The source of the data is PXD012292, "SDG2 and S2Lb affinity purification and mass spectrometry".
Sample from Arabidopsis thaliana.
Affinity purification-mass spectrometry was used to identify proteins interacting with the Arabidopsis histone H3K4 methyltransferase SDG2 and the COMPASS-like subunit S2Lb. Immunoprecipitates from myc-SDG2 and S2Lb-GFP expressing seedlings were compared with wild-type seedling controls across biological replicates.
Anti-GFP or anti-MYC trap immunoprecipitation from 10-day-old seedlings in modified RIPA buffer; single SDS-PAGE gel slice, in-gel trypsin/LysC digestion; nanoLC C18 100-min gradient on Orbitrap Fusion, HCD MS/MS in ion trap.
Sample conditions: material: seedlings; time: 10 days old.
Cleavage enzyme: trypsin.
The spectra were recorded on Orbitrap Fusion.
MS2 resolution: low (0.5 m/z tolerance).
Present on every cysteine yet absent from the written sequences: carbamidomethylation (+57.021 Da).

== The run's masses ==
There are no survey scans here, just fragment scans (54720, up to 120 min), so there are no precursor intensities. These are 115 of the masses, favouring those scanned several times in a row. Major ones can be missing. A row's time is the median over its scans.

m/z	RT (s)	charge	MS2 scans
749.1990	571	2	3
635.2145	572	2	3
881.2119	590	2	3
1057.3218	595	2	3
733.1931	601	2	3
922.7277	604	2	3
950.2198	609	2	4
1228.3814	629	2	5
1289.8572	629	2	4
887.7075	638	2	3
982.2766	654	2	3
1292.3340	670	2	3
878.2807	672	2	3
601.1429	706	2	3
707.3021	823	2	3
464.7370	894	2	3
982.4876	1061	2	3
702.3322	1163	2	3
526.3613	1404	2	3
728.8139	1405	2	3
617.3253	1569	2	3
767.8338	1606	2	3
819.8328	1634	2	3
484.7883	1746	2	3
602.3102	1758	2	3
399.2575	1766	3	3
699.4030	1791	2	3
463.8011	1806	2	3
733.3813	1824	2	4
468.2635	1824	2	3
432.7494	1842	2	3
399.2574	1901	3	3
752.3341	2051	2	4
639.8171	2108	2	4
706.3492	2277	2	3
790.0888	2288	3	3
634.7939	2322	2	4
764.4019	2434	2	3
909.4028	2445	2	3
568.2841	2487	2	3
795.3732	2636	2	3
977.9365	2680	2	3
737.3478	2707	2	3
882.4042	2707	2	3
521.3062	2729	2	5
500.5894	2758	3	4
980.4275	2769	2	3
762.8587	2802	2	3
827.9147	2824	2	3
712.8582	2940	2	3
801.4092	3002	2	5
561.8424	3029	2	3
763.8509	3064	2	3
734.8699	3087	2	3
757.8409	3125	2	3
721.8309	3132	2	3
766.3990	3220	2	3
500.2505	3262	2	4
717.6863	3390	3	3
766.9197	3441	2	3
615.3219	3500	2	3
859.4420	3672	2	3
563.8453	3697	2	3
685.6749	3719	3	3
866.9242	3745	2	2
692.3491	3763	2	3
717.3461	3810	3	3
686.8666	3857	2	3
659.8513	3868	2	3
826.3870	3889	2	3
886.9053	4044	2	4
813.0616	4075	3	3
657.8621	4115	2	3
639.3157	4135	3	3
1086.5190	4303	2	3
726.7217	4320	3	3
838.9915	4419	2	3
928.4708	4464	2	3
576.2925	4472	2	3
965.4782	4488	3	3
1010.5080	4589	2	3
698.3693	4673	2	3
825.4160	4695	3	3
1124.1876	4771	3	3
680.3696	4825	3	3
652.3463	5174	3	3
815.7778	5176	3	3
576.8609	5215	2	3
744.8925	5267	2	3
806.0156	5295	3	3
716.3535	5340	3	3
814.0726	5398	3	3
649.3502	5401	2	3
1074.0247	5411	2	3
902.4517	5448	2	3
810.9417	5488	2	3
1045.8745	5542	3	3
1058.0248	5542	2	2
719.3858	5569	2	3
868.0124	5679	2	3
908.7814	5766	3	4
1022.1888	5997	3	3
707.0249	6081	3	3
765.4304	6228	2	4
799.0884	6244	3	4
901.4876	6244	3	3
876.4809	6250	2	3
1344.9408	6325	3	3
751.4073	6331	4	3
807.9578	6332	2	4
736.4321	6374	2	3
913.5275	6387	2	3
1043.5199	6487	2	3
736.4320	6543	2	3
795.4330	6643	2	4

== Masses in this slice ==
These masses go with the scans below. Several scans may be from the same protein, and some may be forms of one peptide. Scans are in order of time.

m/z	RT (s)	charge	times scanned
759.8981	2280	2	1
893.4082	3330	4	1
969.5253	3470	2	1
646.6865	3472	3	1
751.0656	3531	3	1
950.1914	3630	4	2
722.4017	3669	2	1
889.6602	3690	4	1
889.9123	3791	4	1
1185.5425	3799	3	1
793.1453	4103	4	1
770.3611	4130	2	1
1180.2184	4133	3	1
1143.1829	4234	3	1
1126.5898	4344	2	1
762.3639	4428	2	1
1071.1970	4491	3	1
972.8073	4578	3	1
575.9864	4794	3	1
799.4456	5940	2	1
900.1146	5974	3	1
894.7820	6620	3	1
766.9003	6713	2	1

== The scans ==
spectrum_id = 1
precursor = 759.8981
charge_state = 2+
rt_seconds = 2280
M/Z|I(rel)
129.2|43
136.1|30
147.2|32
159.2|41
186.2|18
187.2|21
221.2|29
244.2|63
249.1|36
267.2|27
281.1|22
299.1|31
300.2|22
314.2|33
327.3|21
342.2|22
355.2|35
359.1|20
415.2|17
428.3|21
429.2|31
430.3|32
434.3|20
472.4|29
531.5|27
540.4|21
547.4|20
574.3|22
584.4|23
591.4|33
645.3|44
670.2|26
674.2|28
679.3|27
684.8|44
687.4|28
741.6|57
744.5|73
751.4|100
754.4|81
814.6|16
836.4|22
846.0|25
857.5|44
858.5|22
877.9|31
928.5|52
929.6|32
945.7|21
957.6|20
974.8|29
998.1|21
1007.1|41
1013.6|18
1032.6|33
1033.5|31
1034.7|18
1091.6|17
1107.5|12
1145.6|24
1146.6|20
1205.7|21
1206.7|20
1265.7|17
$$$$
Marked peaks:
imm. Y	136.1
b2	186.2
y3-H2O	244.2
b3	314.2
b4	428.3
y9++	429.2
y5	472.4
b5-NH3	574.3
b5	591.4
b6-NH3	645.3
y7	687.4
y8	744.5
parent-H2O++	751.4
y9	857.5
y9 13C	858.5
y10	928.5
y10 13C	929.6
y11	1091.6
y12	1205.7
y12 13C	1206.7
Best hit: NAQNYAIGSKPLTAA
Match probability: 99%
Source protein: Beta-glucosidase 23 (BGLU23, Q9SR37)

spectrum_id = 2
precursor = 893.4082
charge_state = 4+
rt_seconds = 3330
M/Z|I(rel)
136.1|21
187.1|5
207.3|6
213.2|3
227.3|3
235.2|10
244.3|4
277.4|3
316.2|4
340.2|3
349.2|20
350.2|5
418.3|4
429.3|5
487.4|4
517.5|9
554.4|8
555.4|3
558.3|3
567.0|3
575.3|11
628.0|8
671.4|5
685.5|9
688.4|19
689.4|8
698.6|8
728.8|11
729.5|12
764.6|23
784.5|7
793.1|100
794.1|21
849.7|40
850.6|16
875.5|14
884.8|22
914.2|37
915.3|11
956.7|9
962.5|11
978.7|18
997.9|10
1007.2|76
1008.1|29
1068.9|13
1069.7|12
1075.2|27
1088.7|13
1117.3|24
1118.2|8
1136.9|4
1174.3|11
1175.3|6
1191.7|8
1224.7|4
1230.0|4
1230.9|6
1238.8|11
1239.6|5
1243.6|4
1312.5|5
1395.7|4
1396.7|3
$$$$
Marked peaks:
imm. Y	136.1
a2	207.3
b2	235.2
b3	349.2
b3 13C	350.2
b4-NH3	429.3
y4	554.4
y4 13C	555.4
b5-NH3	558.3
y17+++	567.0
b5	575.3
y12++	628.0
b6-NH3	671.4
y13++	685.5
b6	688.4
b6 13C	689.4
y15++	764.6
y16++	793.1
y17++	849.7
y25+++	875.5
y18++	914.2
y19++	978.7
y20++	1007.2
y30+++	1075.2
y21++	1088.7
y22++	1117.3
y23++	1174.3
b10	1224.7
y24++	1238.8
y25++	1312.5
b12	1395.7
b12 13C	1396.7
Best hit: YANPEIM[Oxidation]IM[Oxidation]ENGYGEELGASDSVAVGTADHNRK
Match probability: 99%
Source protein: Beta-glucosidase 23 (BGLU23, Q9SR37)

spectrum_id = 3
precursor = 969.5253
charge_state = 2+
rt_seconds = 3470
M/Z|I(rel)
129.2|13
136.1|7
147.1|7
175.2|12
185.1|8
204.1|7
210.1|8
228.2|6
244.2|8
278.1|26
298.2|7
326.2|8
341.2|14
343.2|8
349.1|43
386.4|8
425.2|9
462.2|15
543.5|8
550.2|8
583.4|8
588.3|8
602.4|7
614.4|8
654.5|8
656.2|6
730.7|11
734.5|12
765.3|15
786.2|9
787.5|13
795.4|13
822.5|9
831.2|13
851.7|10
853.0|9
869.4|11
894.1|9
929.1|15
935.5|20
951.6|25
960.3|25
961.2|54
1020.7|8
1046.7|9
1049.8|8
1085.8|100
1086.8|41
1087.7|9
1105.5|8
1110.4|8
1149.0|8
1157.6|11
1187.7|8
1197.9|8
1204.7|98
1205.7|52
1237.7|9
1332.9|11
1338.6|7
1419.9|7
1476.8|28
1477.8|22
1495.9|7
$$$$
Marked peaks:
imm. Y	136.1
y1	175.2
y2-H2O	244.2
b2	278.1
b3	349.1
y3	425.2
b4	462.2
b6-H2O	588.3
b7	734.5
y15++	795.4
y7	822.5
y16++ or b8	831.2
parent-H2O++	960.3
b12	1187.7
y11	1204.7
y11 13C	1205.7
y12	1332.9
y13	1419.9
y14	1476.8
y14 13C	1477.8
b15-H2O	1495.9
Best hit: NYAIGSKPLTAALNVYSR
Match probability: 99%
Source protein: Beta-glucosidase 23 (BGLU23, Q9SR37)

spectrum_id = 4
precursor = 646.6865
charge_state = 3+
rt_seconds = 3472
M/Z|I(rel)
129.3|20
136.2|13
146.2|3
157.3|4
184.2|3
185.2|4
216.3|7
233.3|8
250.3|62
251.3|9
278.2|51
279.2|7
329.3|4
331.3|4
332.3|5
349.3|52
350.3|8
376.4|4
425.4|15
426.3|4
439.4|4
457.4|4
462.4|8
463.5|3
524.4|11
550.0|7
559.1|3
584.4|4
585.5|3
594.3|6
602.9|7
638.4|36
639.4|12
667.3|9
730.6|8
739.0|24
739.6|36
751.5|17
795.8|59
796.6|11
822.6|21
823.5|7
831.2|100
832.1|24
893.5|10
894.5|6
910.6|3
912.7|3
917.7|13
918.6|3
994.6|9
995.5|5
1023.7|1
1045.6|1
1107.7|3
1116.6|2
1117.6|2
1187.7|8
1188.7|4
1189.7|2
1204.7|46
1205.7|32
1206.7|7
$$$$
The same neutral mass as scan 3, in a different charge state and at about the same time. Shared peaks include scan 3's b2, b3, b4, b12, y3, y7, y11 and y15++.
Marked peaks:
imm. Y	136.2
a2	250.3
b2	278.2
b3-H2O	331.3
b3	349.3
b3 13C	350.3
y6++	376.4
y3	425.4
y3 13C	426.3
b4	462.4
b4 13C	463.5
y4	524.4
b11-H2O++	550.0
b11++	559.1
y11++	602.9
y5	638.4
y5 13C	639.4
y12++	667.3
y14++	739.0
y6	751.5
y15++	795.8
y7	822.6
y7 13C	823.5
y16++	831.2
y8	893.5
y8 13C	894.5
y17++	912.7
y9	994.6
y9 13C	995.5
b10	1045.6
y10	1107.7
b11	1116.6
b11 13C	1117.6
b12	1187.7
b12 13C	1188.7
y11	1204.7
y11 13C	1205.7
Best hit: NYAIGSKPLTAALNVYSR
Match probability: 99%
Source protein: Beta-glucosidase 23 (BGLU23, Q9SR37)

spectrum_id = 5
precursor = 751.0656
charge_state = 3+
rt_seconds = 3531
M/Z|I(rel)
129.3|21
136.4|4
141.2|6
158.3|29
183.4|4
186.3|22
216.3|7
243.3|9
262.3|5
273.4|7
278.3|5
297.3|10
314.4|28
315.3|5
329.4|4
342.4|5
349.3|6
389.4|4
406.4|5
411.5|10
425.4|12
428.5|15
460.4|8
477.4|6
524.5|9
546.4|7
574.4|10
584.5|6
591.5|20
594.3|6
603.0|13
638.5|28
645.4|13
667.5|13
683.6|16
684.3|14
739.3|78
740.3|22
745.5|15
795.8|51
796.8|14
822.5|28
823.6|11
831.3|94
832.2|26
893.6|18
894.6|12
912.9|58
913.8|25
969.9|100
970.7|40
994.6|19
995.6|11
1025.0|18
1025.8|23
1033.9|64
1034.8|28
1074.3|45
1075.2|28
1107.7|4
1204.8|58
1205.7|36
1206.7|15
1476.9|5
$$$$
Compared with scan 4, this peptide measures about 313.14 Da heavier. Shared peaks include scan 4's y9, y10, y11, y11++, y14++, y15++, y16++ and y17++. Moved by the same mass: scan 4's b2 to 591.5 (b5 here).
Marked peaks:
imm. Y	136.4
a2 or y1-NH3	158.3
b2	186.3
y2	262.3
b3-NH3	297.3
b3	314.4
y3	425.4
b4	428.5
b9++	460.4
y4 or b10++	524.5
b5-NH3	574.4
b5	591.5
y11++	603.0
y5	638.5
b6-NH3	645.4
y14++	739.3
parent-H2O+++	745.5
y15++	795.8
y7	822.5
y7 13C	823.6
y16++	831.3
y8	893.6
y8 13C	894.6
y17++	912.9
y18++	969.9
y9	994.6
y19++	1033.9
y10	1107.7
y11	1204.8
y11 13C	1205.7
y14	1476.9
Best hit: NAQNYAIGSKPLTAALNVYSR
Match probability: 99%
Source protein: Beta-glucosidase 23 (BGLU23, Q9SR37)

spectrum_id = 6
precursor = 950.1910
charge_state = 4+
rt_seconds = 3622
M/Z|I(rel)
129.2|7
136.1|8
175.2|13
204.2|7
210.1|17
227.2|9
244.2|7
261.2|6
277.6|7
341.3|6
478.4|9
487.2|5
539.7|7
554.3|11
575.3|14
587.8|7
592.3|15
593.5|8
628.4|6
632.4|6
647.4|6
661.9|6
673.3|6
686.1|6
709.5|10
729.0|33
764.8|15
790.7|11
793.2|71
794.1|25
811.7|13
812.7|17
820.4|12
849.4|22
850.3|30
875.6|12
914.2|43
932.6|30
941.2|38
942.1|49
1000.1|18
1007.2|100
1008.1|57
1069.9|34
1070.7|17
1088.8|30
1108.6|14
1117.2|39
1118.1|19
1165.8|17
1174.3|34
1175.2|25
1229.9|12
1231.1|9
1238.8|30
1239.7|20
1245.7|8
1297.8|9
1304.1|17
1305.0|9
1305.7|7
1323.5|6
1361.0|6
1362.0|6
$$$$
Against scan 2, this peptide measures about 227.13 Da heavier. Shared peaks include that scan's y16++, y17++, y18++, y20++, y21++, y22++, y23++ and y24++.
Marked peaks:
y1-H2O	129.2
imm. Y	136.1
b3++	204.2
b2-NH3	227.2
b2	244.2
y4++	277.6
b4	478.4
b9++	539.7
y4	554.3
b5-NH3	575.3
b5	592.3
b5 13C	593.5
b11++	661.9
y14++	729.0
y15++	764.8
y16++	793.2
b14++	811.7
y17++	849.4
y18++	914.2
y20++	1007.2
y30+++	1069.9
y21++	1088.8
y22++	1117.2
y23++	1174.3
y24++	1238.8
y25++	1304.1
b11-NH3	1305.7
y26++	1361.0
Best hit: DKYANPEIM[Oxidation]IMENGYGEELGASDSVAVGTADHNRK
Match probability: 80%
Other contenders: DKYANPEIMIM[Oxidation]ENGYGEELGASDSVAVGTADHNRK (confidence 15%)
Source protein: Beta-glucosidase 23 (BGLU23, Q9SR37)

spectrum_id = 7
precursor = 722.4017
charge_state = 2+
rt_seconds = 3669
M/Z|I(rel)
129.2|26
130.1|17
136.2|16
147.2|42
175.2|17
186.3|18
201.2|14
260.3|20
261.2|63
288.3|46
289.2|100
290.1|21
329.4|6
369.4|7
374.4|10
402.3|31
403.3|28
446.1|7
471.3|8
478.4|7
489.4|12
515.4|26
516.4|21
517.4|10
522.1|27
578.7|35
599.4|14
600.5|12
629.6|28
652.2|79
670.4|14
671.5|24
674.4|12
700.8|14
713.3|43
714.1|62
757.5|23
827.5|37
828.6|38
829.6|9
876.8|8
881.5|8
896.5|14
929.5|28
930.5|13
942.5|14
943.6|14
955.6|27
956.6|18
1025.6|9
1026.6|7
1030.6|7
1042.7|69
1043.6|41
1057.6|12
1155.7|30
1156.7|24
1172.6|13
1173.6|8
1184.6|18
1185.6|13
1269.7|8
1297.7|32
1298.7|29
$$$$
Marked peaks:
y1-H2O	129.2
y1	147.2
y2	260.3
a2	261.2
b2	289.2
b3	402.3
b4-H2O	471.3
y9++	478.4
b4	489.4
y5	515.4
y10++	522.1
y11++	578.7
b5-H2O	599.4
y12++	652.2
y6	671.5
b6	674.4
parent-H2O++	713.3
y8	827.5
b8	929.5
b8 13C	930.5
y9	955.6
y9 13C	956.6
y10-NH3	1025.6
b9	1026.6
y10	1042.7
y10 13C	1043.6
y11	1155.7
y11 13C	1156.7
b11	1184.6
b11 13C	1185.6
a12	1269.7
b12	1297.7
b12 13C	1298.7
Best hit: [Delta:H(2)C(2)]-DFLSQGVRPSALK
Match probability: 85%
Source protein: Beta-glucosidase 23 (BGLU23, Q9SR37)

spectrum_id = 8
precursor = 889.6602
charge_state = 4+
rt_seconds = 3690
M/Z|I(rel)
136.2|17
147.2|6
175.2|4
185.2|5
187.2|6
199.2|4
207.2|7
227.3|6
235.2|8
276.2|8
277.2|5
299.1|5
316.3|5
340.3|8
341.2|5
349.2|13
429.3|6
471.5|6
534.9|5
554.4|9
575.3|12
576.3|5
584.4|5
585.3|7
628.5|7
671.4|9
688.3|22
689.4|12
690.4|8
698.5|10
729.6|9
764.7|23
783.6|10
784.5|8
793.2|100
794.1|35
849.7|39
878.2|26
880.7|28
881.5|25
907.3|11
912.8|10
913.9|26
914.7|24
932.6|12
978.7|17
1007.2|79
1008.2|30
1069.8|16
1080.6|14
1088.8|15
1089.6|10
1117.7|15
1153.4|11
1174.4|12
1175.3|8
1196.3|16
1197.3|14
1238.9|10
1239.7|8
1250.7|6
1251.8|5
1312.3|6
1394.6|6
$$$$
Marked peaks:
imm. Y	136.2
y1	147.2
b3++	175.2
a2	207.2
b2	235.2
b3	349.2
b4-NH3	429.3
y10++	534.9
y4	554.4
b5	575.3
b5 13C	576.3
y11++	584.4
b6-NH3	671.4
b6	688.3
b6 13C	689.4
y15++	764.7
y16++	793.2
y17++	849.7
y18++	913.9
b8	932.6
y19++	978.7
y20++	1007.2
y30+++	1069.8
y21++	1088.8
y23++	1174.4
y24++	1238.9
y25++	1312.3
Best hit: YANPEIMIM[Oxidation]ENGYGEELGASDSVAVGTADHNRK selected as M+1
Match probability: 70%
Other contenders: YANPEIM[Oxidation]IMENGYGEELGASDSVAVGTADHNRK selected as M+1 (confidence 10%); YANPEIMIM[Oxidation]EN[Deamidated]GYGEELGASDSVAVGTADHNRK (confidence 10%); YANPEIMIM[Oxidation]ENGYGEELGASDSVAVGTADHN[Deamidated]RK (confidence 10%)
Source protein: Beta-glucosidase 23 (BGLU23, Q9SR37)

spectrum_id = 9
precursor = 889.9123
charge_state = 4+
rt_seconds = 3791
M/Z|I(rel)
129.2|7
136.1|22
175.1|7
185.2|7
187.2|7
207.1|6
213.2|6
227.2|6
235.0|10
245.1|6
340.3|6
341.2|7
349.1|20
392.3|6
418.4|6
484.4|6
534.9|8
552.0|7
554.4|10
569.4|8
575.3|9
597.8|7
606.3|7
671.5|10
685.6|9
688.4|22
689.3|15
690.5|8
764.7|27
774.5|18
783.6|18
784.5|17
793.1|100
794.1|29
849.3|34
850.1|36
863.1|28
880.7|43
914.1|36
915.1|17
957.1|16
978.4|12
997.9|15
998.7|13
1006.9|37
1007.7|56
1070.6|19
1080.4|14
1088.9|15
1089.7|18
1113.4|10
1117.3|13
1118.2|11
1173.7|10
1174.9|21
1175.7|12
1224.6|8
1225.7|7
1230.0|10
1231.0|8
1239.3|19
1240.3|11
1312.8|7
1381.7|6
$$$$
Marked peaks:
y1-H2O	129.2
imm. Y	136.1
b3++	175.1
a2	207.1
b2	235.0
b3	349.1
y10++	534.9
y4	554.4
b5	575.3
y13++	685.6
b6	688.4
y15++	764.7
y16++	793.1
y17++	849.3
y18++	914.1
y19++	978.4
y20++	1006.9
y21++	1088.9
y22++	1117.3
Best hit: YANPEIMIM[Oxidation]ENGYGEELGASDSVAVGTADHNRK selected as M+2
Match probability: 55%
Other contenders: YANPEIM[Oxidation]IMENGYGEELGASDSVAVGTADHNRK selected as M+2 (confidence 40%)
Source protein: Beta-glucosidase 23 (BGLU23, Q9SR37)

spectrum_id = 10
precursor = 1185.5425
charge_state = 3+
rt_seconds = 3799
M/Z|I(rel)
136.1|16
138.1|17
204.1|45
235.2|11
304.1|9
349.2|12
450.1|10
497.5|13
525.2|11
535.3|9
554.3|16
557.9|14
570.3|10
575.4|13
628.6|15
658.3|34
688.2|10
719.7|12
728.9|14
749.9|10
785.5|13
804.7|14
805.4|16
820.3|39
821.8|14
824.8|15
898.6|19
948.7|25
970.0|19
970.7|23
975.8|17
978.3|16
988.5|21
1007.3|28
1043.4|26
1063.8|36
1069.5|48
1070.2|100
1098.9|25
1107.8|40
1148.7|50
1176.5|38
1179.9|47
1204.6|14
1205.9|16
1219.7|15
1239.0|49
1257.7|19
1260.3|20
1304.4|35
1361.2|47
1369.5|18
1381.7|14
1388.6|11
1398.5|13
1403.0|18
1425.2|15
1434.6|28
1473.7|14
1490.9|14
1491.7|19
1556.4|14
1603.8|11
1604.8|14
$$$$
Relative to scan 2, the neutral mass is about 16.00 Da lighter. Shared peaks include that scan's b2, b3, b5, b6, y4, y20++ and y24++. Moved by the same mass, divided by the ion's charge: scan 2's y25++ to 1304.4, y30+++ to 1069.5.
Marked peaks:
imm. Y	136.1
b2	235.2
b3	349.2
y8++	450.1
y4	554.3
b5	575.4
b6	688.2
y14++	728.9
y8	898.6
y20++	1007.3
y30+++	1069.5
y31+++	1107.8
parent-H2O+++	1179.9
y24++	1239.0
y25++	1304.4
y13	1369.5
y27-H2O++	1425.2
y27++ or b28-H2O++	1434.6
y28++	1490.9
y30++	1603.8
Best hit: YANPEIM[Oxidation]IMENGYGEELGASDSVAVGTADHNRK
Match probability: 75%
Other contenders: YANPEIMIM[Oxidation]ENGYGEELGASDSVAVGTADHNRK (confidence 15%)
Source protein: Beta-glucosidase 23 (BGLU23, Q9SR37)

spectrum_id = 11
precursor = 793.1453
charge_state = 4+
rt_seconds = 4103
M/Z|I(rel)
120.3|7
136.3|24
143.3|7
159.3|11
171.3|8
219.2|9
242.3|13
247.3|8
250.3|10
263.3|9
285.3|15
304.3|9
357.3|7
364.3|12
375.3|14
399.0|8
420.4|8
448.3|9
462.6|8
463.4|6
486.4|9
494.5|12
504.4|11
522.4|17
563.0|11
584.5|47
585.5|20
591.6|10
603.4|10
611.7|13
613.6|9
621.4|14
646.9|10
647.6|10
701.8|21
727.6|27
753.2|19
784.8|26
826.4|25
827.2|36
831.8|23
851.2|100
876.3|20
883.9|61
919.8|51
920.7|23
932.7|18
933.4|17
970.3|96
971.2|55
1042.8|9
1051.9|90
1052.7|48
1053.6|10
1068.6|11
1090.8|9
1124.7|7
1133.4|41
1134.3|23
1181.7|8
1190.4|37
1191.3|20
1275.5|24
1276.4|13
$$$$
Marked peaks:
imm. F	120.3
imm. Y	136.3
b4-H2O	357.3
b4	375.3
b5	522.4
y5 or y15+++	584.5
b6-H2O	603.4
y16+++	613.6
b6	621.4
y14++	826.4
y21+++	831.8
y15++	876.3
y23+++	883.9
y16++	919.8
y24+++	932.7
y17++	970.3
y18++	1051.9
b10	1068.6
y19++	1133.4
y20++	1190.4
y22++	1275.5
Best hit: ASTDFVGLNYYTSVFSNHLEKPDPSKPR
Match probability: 99%
Source protein: Beta-glucosidase 23 (BGLU23, Q9SR37)

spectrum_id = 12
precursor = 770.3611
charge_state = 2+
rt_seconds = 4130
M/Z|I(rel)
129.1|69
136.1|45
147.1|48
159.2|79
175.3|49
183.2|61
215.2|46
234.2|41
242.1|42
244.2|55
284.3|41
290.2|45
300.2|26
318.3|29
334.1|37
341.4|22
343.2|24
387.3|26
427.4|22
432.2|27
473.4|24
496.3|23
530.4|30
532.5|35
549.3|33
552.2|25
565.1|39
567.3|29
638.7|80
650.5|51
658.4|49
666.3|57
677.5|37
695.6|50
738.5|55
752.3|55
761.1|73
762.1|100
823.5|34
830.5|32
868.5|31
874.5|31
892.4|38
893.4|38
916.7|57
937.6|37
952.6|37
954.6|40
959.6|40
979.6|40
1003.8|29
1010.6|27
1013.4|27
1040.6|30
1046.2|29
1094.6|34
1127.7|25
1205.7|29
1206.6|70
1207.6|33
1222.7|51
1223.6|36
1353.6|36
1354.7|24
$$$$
Marked peaks:
y1-H2O	129.1
y1	147.1
y2	234.2
a2	290.2
b2-H2O	300.2
b2	318.3
y4	565.1
y5	666.3
y11++	677.5
b7	874.5
y7	892.4
y8	979.6
y9	1094.6
y10-NH3	1205.7
y10	1222.7
y10 13C	1223.6
y11	1353.6
y11 13C	1354.7
Best hit: WMQDSLITW[Oxidation]ESK
Match probability: 65%
Source protein: Beta-glucosidase 23 (BGLU23, Q9SR37), if the peptide is right

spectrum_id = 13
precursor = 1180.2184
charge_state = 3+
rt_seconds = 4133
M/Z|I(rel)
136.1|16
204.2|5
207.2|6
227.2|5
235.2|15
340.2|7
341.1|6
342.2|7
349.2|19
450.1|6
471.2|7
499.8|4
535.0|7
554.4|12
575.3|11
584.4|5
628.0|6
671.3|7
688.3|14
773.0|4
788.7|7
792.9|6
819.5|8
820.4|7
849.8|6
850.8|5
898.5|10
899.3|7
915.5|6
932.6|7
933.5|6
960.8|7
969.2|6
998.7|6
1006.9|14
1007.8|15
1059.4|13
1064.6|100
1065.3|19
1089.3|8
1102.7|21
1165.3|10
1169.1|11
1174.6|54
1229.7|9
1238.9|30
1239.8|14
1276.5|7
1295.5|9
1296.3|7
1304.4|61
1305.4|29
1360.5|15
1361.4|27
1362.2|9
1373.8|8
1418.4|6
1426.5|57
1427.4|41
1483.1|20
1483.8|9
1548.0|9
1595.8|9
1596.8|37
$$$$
Relative to scan 2, the neutral mass is about 31.97 Da lighter. Recurring here: that scan's b2, b3, b5, b6, y4, y12++, y17++ and y24++. Moved by the same mass, divided by the ion's charge: scan 2's y30+++ to 1064.6.
Marked peaks:
imm. Y	136.1
a2	207.2
b2	235.2
b3	349.2
y10++	535.0
y4	554.4
b5	575.3
y11++	584.4
y12++	628.0
b6-NH3	671.3
b6	688.3
b7	819.5
y17++	849.8
y8	898.5
b8-NH3	915.5
b8	932.6
b17-H2O++	969.2
y20++ or b18++	1006.9
y30+++	1064.6
y24-H2O++	1229.7
y24++	1238.9
y25++	1304.4
y26++	1360.5
y27++	1426.5
y28++	1483.1
y30++	1595.8
Best hit: YANPEIMIMENGYGEELGASDSVAVGTADHNRK
Match probability: 90%
Source protein: Beta-glucosidase 23 (BGLU23, Q9SR37)

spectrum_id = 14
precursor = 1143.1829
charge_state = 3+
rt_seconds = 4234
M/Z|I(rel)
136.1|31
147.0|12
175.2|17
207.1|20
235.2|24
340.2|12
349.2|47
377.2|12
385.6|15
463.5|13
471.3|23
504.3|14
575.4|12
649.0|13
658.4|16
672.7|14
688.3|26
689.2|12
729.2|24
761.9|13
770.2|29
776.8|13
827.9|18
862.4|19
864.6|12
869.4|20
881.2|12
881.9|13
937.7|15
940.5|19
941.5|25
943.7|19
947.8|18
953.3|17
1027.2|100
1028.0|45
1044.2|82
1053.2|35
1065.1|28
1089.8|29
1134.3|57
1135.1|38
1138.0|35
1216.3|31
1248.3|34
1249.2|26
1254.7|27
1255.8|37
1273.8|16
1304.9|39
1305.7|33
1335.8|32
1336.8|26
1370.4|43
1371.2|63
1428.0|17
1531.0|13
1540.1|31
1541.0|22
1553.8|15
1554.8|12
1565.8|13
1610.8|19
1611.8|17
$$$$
Marked peaks:
imm. Y	136.1
y1	175.2
a2	207.1
b2	235.2
b3	349.2
y7++	385.6
b5	575.4
b6	688.3
b6 13C	689.2
y7	770.2
y8	869.4
y9	940.5
y29+++	1027.2
y21++	1053.2
y30+++	1065.1
y24++	1248.3
y25++	1304.9
y26++	1370.4
y29++	1540.1
Best hit: YANPEIMIM[Oxidation]ENGYGEELGASDSVAVGTADHNR selected as M+1
Match probability: 70%
Other contenders: YANPEIMIM[Oxidation]EN[Deamidated]GYGEELGASDSVAVGTADHNR (confidence 15%); YANPEIM[Oxidation]IMENGYGEELGASDSVAVGTADHNR selected as M+1 (confidence 5%)
Source protein: Beta-glucosidase 23 (BGLU23, Q9SR37)

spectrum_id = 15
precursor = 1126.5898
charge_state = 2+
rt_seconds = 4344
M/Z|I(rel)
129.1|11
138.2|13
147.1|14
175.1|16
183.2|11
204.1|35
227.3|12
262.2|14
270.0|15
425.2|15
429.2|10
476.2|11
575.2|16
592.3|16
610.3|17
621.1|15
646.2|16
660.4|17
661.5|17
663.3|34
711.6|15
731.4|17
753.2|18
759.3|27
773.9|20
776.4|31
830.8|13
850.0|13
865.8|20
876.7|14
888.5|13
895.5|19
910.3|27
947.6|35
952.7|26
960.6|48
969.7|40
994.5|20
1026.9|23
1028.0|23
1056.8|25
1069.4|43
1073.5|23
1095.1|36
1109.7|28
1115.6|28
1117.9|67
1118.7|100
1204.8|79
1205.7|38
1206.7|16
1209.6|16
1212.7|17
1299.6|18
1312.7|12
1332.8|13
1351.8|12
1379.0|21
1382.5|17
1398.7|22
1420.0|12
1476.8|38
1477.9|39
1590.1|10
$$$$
Marked peaks:
y1	175.1
y2	262.2
y3	425.2
b4	429.2
b5-NH3	575.2
b5	592.3
b6-NH3	646.2
b6	663.3
b7-NH3	759.3
b7	776.4
y9	994.5
y20++	1069.4
parent-H2O++	1117.9
y11	1204.8
y11 13C	1205.7
y12	1332.8
y13	1420.0
y14	1476.8
y14 13C	1477.9
y15	1590.1
Best hit: NAQN[Deamidated]YAIGSKPLTAALNVYSR
Match probability: 45%
Other contenders: N[Deamidated]AQNYAIGSKPLTAALNVYSR (confidence 30%); NAQ[Deamidated]NYAIGSKPLTAALNVYSR (confidence 20%)
Source protein: Beta-glucosidase 23 (BGLU23, Q9SR37)

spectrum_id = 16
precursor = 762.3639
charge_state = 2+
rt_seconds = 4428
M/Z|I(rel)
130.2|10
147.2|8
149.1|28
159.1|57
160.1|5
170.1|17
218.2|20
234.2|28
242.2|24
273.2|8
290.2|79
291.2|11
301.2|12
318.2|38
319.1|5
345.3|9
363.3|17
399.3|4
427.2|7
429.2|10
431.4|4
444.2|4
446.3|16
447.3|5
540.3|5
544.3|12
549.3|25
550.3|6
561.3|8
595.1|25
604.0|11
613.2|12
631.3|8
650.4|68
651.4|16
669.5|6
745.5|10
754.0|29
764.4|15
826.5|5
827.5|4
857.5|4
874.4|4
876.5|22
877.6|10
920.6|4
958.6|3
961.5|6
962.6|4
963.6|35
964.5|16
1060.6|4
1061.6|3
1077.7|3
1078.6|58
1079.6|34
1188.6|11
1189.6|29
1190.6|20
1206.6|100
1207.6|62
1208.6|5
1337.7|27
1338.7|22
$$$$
Marked peaks:
y1-NH3	130.2
y1	147.2
y2	234.2
a2	290.2
b2	318.2
y3-H2O	345.3
y3	363.3
b3-NH3	429.2
b3	446.3
b3 13C	447.3
b4-NH3	544.3
y4	549.3
y4 13C	550.3
b4	561.3
y10-H2O++	595.1
y10++	604.0
b5-NH3	631.3
y5	650.4
y5 13C	651.4
y11++	669.5
y6-H2O	745.5
b7-NH3	857.5
b7	874.4
y7	876.5
y7 13C	877.6
b8-NH3	958.6
y8	963.6
y8 13C	964.5
y9-H2O	1060.6
y9	1078.6
y9 13C	1079.6
y10-H2O	1188.6
y10-NH3	1189.6
y10-NH3 13C	1190.6
y10	1206.6
y10 13C	1207.6
y11	1337.7
y11 13C	1338.7
Best hit: WMQDSLITWESK
Match probability: 99%
Source protein: Beta-glucosidase 23 (BGLU23, Q9SR37)

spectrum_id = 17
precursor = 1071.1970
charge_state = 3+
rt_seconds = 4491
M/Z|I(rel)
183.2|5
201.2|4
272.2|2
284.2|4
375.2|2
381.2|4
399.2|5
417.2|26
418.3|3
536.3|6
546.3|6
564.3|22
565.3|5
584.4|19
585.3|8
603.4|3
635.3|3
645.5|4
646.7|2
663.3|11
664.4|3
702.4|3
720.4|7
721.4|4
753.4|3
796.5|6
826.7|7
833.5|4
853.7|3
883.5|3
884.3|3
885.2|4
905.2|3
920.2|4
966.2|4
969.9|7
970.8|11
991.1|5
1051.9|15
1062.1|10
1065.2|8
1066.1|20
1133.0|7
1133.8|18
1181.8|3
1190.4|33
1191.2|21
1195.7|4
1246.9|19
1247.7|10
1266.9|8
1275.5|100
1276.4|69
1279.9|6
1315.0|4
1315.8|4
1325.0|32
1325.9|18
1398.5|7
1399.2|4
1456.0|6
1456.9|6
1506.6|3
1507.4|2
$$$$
Against scan 11, this peptide measures about 42.02 Da heavier. Shared peaks include scan 11's y14++, y18++, y20++ and y22++. Moved by the same mass: that scan's b4 to 417.2, b5 to 564.3, b6 to 663.3.
Marked peaks:
b2-H2O	183.2
b2	201.2
y2	272.2
b3-H2O	284.2
b4-H2O	399.2
b4	417.2
b4 13C	418.3
a5	536.3
b5-H2O	546.3
b5	564.3
b5 13C	565.3
y5	584.4
y5 13C	585.3
a6	635.3
b6	663.3
b6 13C	664.4
b7-H2O	702.4
b7	720.4
b7 13C	721.4
y7	796.5
y14++	826.7
b8	833.5
y25+++	970.8
y18++	1051.9
parent-H2O+++	1065.2
y20++	1190.4
y21++	1246.9
y22++	1275.5
y23-H2O++	1315.8
y23++	1325.0
y25++	1456.0
Best hit: [Acetyl]-ASTDFVGLNYYTSVFSNHLEKPDPSKPR
Match probability: 80%
Source protein: Beta-glucosidase 23 (BGLU23, Q9SR37), if the peptide is right

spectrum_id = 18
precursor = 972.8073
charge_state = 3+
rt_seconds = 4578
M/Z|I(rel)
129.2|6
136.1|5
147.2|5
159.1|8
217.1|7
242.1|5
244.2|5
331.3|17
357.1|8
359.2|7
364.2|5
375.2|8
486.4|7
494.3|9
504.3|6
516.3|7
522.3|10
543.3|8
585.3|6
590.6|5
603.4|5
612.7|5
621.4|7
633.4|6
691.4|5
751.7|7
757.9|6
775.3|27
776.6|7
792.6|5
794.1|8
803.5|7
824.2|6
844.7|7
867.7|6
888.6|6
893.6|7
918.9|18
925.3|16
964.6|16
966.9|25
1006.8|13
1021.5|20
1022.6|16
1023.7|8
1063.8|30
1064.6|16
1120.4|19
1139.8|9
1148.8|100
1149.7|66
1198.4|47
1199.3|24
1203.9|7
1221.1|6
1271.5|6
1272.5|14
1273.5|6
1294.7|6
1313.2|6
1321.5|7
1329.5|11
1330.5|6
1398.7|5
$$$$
Against scan 11, the neutral mass is about 253.15 Da lighter. Recurring here: that scan's b4, b5 and b6. Shifted by that mass, divided by the ion's charge: scan 11's y19++ to 1006.8 (y17++ here), y20++ to 1063.8 (y18++ here), y22++ to 1148.8 (y20++ here).
Marked peaks:
y1-H2O	129.2
imm. Y	136.1
y1	147.2
b2	159.1
y2-NH3	217.1
b3-H2O	242.1
y3	331.3
b4-H2O	357.1
b4	375.2
a5 or y13-H2O+++	494.3
b5-H2O	504.3
b5	522.3
y5	543.3
b6-H2O	603.4
b6	621.4
y16++ or b17-H2O++	925.3
parent-H2O+++	966.9
y17++	1006.8
y18++	1063.8
y19++	1120.4
y20-H2O++	1139.8
y20++	1148.8
y21++	1198.4
y23++	1329.5
y12	1398.7
Best hit: ASTDFVGLNYYTSVFSNHLEKPDPSK
Match probability: 99%
Source protein: Beta-glucosidase 23 (BGLU23, Q9SR37)

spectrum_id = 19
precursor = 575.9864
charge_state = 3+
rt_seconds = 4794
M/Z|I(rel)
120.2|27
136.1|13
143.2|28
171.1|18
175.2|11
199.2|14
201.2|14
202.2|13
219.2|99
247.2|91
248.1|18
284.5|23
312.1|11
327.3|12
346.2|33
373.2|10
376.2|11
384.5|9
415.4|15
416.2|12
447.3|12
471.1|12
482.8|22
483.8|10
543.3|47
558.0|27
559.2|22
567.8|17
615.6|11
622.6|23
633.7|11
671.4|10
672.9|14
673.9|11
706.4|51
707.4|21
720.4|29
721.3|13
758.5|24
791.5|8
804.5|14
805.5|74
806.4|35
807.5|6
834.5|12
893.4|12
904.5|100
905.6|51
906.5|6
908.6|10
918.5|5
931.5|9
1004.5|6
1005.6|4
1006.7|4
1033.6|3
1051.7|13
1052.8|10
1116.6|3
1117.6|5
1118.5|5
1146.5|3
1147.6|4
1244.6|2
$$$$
Marked peaks: -
Best hit: unassigned

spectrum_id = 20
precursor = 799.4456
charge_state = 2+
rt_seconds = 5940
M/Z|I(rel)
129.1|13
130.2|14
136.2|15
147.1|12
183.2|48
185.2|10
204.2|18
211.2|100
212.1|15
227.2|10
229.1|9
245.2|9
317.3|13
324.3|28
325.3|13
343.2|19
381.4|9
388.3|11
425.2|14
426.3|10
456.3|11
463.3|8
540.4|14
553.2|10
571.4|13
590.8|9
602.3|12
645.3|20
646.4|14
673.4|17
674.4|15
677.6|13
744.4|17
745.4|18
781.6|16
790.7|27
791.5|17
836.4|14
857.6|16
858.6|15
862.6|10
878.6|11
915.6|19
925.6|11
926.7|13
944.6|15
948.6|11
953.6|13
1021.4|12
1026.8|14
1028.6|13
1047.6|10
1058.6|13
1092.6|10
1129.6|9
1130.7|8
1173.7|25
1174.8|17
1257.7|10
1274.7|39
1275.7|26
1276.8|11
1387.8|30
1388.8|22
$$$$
Marked peaks:
y1-H2O	129.1
y1-NH3	130.2
y1	147.1
a2	183.2
y2	204.2
b2	211.2
y3	317.3
b3	324.3
y4	388.3
b4	425.2
b5	540.4
y6	645.3
y7	744.4
parent-H2O++	790.7
b8-H2O	836.4
y8	857.6
a9	925.6
y9	944.6
b9	953.6
y10	1058.6
y11	1173.7
y11 13C	1174.8
y12-NH3	1257.7
y12	1274.7
y12 13C	1275.7
y13	1387.8
y13 13C	1388.8
Best hit: [Delta:H(2)C(2)]-IALTDNSIVEQALGK
Match probability: 85%
Source protein: Large ribosomal subunit protein uL30y (RPL7B, P60040)

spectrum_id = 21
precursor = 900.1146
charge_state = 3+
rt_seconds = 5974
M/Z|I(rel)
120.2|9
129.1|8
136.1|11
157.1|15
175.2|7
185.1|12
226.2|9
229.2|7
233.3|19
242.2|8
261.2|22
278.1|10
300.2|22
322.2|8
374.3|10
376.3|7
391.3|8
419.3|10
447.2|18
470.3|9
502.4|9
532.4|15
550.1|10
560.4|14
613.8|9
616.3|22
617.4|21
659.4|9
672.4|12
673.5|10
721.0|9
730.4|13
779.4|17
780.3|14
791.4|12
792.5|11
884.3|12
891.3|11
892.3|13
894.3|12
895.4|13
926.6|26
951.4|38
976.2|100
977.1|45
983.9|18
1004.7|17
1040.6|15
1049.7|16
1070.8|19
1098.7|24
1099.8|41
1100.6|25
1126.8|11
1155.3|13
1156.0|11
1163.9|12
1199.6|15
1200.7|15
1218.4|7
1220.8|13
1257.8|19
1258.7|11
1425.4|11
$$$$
Marked peaks:
imm. F	120.2
y1-H2O	129.1
imm. Y	136.1
a2	157.1
b2	185.1
y2	278.1
b3	300.2
y3	391.3
a4	419.3
b4	447.2
b5	560.4
y5	616.3
b7	730.4
y6	779.4
y15++	884.3
y8	951.4
y16-H2O++	976.2
y9	1098.7
y19++	1126.8
y10	1199.6
y21++	1257.8
Best hit: ALDFILGW[Oxidation]HLDTTTFGDYPQIMK
Match probability: 50%
Other contenders: ALDFILGWH[Oxidation]LDTTTFGDYPQIMK (confidence 25%)
Source protein: Beta-glucosidase 23 (BGLU23, Q9SR37), if the peptide is right

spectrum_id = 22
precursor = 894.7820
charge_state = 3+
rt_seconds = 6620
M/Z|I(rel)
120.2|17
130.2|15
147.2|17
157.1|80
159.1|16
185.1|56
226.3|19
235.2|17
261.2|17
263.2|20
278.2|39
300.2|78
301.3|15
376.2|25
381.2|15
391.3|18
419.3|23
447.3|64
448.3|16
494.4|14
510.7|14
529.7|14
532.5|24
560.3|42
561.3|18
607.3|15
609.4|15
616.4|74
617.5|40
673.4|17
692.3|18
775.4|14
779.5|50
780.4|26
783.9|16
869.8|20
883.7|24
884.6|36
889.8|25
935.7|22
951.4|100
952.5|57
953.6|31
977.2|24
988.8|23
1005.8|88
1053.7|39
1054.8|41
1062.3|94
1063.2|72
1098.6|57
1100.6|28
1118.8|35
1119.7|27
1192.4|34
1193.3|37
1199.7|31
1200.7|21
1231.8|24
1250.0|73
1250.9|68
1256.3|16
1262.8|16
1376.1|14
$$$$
Marked peaks:
imm. F	120.2
y1-NH3	130.2
y1	147.2
a2	157.1
imm. W	159.1
b2	185.1
y2-NH3	261.2
y2	278.2
b3	300.2
y3	391.3
a4	419.3
b4	447.3
b4 13C	448.3
b5	560.3
b5 13C	561.3
y5	616.4
b6	673.4
b12++ or y12-H2O++	692.3
y6	779.5
y6 13C	780.4
b14-H2O++	783.9
y8	951.4
y16++	977.2
y17++	1005.8
y18++	1062.3
y9	1098.6
y19++	1118.8
y20++	1192.4
y10	1199.7
y10 13C	1200.7
y21++	1250.0
Best hit: ALDFILGWHLDTTTFGDYPQIMK
Match probability: 99%
Source protein: Beta-glucosidase 23 (BGLU23, Q9SR37)

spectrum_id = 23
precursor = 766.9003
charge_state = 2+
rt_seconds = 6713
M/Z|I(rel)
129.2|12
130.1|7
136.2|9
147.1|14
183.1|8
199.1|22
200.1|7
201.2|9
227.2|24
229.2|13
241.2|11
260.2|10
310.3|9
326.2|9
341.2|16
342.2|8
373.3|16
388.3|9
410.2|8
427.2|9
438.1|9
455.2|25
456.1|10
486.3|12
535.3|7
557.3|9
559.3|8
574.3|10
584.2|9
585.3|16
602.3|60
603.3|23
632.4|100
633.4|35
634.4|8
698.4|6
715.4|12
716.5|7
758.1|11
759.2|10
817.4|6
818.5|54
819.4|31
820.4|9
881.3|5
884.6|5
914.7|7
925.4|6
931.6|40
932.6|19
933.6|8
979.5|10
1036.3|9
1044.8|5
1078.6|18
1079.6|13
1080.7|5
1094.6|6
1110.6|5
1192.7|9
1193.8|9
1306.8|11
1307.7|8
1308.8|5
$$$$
Marked peaks:
y1-H2O	129.2
y1	147.1
a2	199.1
b2	227.2
y2	260.2
b3	341.2
y3	388.3
a4	427.2
b4-NH3	438.1
b4	455.2
b4 13C	456.1
y4	535.3
a5	574.3
b5-H2O	584.2
b5-NH3	585.3
b5	602.3
b5 13C	603.3
y5	632.4
y5 13C	633.4
b6-NH3	698.4
b6	715.4
b6 13C	716.5
parent-H2O++	758.1
y6	818.5
y6 13C	819.4
b7-NH3	884.6
y7	931.6
y7 13C	932.6
y8	1078.6
y8 13C	1079.6
y9	1192.7
y10	1306.8
y10 13C	1307.7
Best hit: [Delta:H(2)C(2)]-EANNFLWPFQLK
Match probability: 85%
Source protein: Large ribosomal subunit protein uL30y (RPL7B, P60040) (or a close relative)

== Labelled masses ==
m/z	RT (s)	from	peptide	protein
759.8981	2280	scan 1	NAQNYAIGSKPLTAA	BGLU23
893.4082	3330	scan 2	YANPEIM[Oxidation]IM[Oxidation]ENGYGEELGASDSVAVGTADHNRK	BGLU23
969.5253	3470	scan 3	NYAIGSKPLTAALNVYSR	BGLU23
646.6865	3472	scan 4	NYAIGSKPLTAALNVYSR	BGLU23
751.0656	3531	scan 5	NAQNYAIGSKPLTAALNVYSR	BGLU23
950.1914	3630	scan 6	DKYANPEIM[Oxidation]IMENGYGEELGASDSVAVGTADHNRK (site uncertain)	BGLU23
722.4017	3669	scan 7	[Delta:H(2)C(2)]-DFLSQGVRPSALK	BGLU23
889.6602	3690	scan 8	YANPEIMIM[Oxidation]ENGYGEELGASDSVAVGTADHNRK selected as M+1 (modification uncertain)	BGLU23
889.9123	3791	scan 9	YANPEIMIM[Oxidation]ENGYGEELGASDSVAVGTADHNRK selected as M+2 (site uncertain)	BGLU23
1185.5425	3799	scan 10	YANPEIM[Oxidation]IMENGYGEELGASDSVAVGTADHNRK (site uncertain)	BGLU23
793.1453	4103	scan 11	ASTDFVGLNYYTSVFSNHLEKPDPSKPR	BGLU23
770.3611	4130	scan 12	WMQDSLITW[Oxidation]ESK (uncertain)	BGLU23, if the peptide is right
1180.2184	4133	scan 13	YANPEIMIMENGYGEELGASDSVAVGTADHNRK	BGLU23
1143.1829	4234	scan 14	YANPEIMIM[Oxidation]ENGYGEELGASDSVAVGTADHNR selected as M+1 (modification uncertain)	BGLU23
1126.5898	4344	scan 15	NAQN[Deamidated]YAIGSKPLTAALNVYSR (site uncertain)	BGLU23
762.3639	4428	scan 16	WMQDSLITWESK	BGLU23
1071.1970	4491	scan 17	[Acetyl]-ASTDFVGLNYYTSVFSNHLEKPDPSKPR (uncertain)	BGLU23, if the peptide is right
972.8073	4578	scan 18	ASTDFVGLNYYTSVFSNHLEKPDPSK	BGLU23
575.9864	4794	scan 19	not assigned	-
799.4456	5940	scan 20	[Delta:H(2)C(2)]-IALTDNSIVEQALGK	RPL7B
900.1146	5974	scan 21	ALDFILGW[Oxidation]HLDTTTFGDYPQIMK (only a guess)	BGLU23, if the peptide is right
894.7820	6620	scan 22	ALDFILGWHLDTTTFGDYPQIMK	BGLU23
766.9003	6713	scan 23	[Delta:H(2)C(2)]-EANNFLWPFQLK	RPL7B (or a close relative)

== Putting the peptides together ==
- Scans 1, 2, 3, 4, 5, 6, 7, 8, 9, 10, 11, 13, 14, 15, 16, 18 and 22: 11 peptides of Beta-glucosidase 23 (BGLU23, Q9SR37). These scans cover residues 294-316, 336-396, 407-441 and 508-520 of its 524 residues. Scans 12, 17 and 21 may belong here too.
- Scans 20 and 23: 2 peptides of Large ribosomal subunit protein uL30y (RPL7B, P60040). These scans cover residues 161-175 and 197-208 of its 242 residues. 1 of the peptides could also come from a close relative.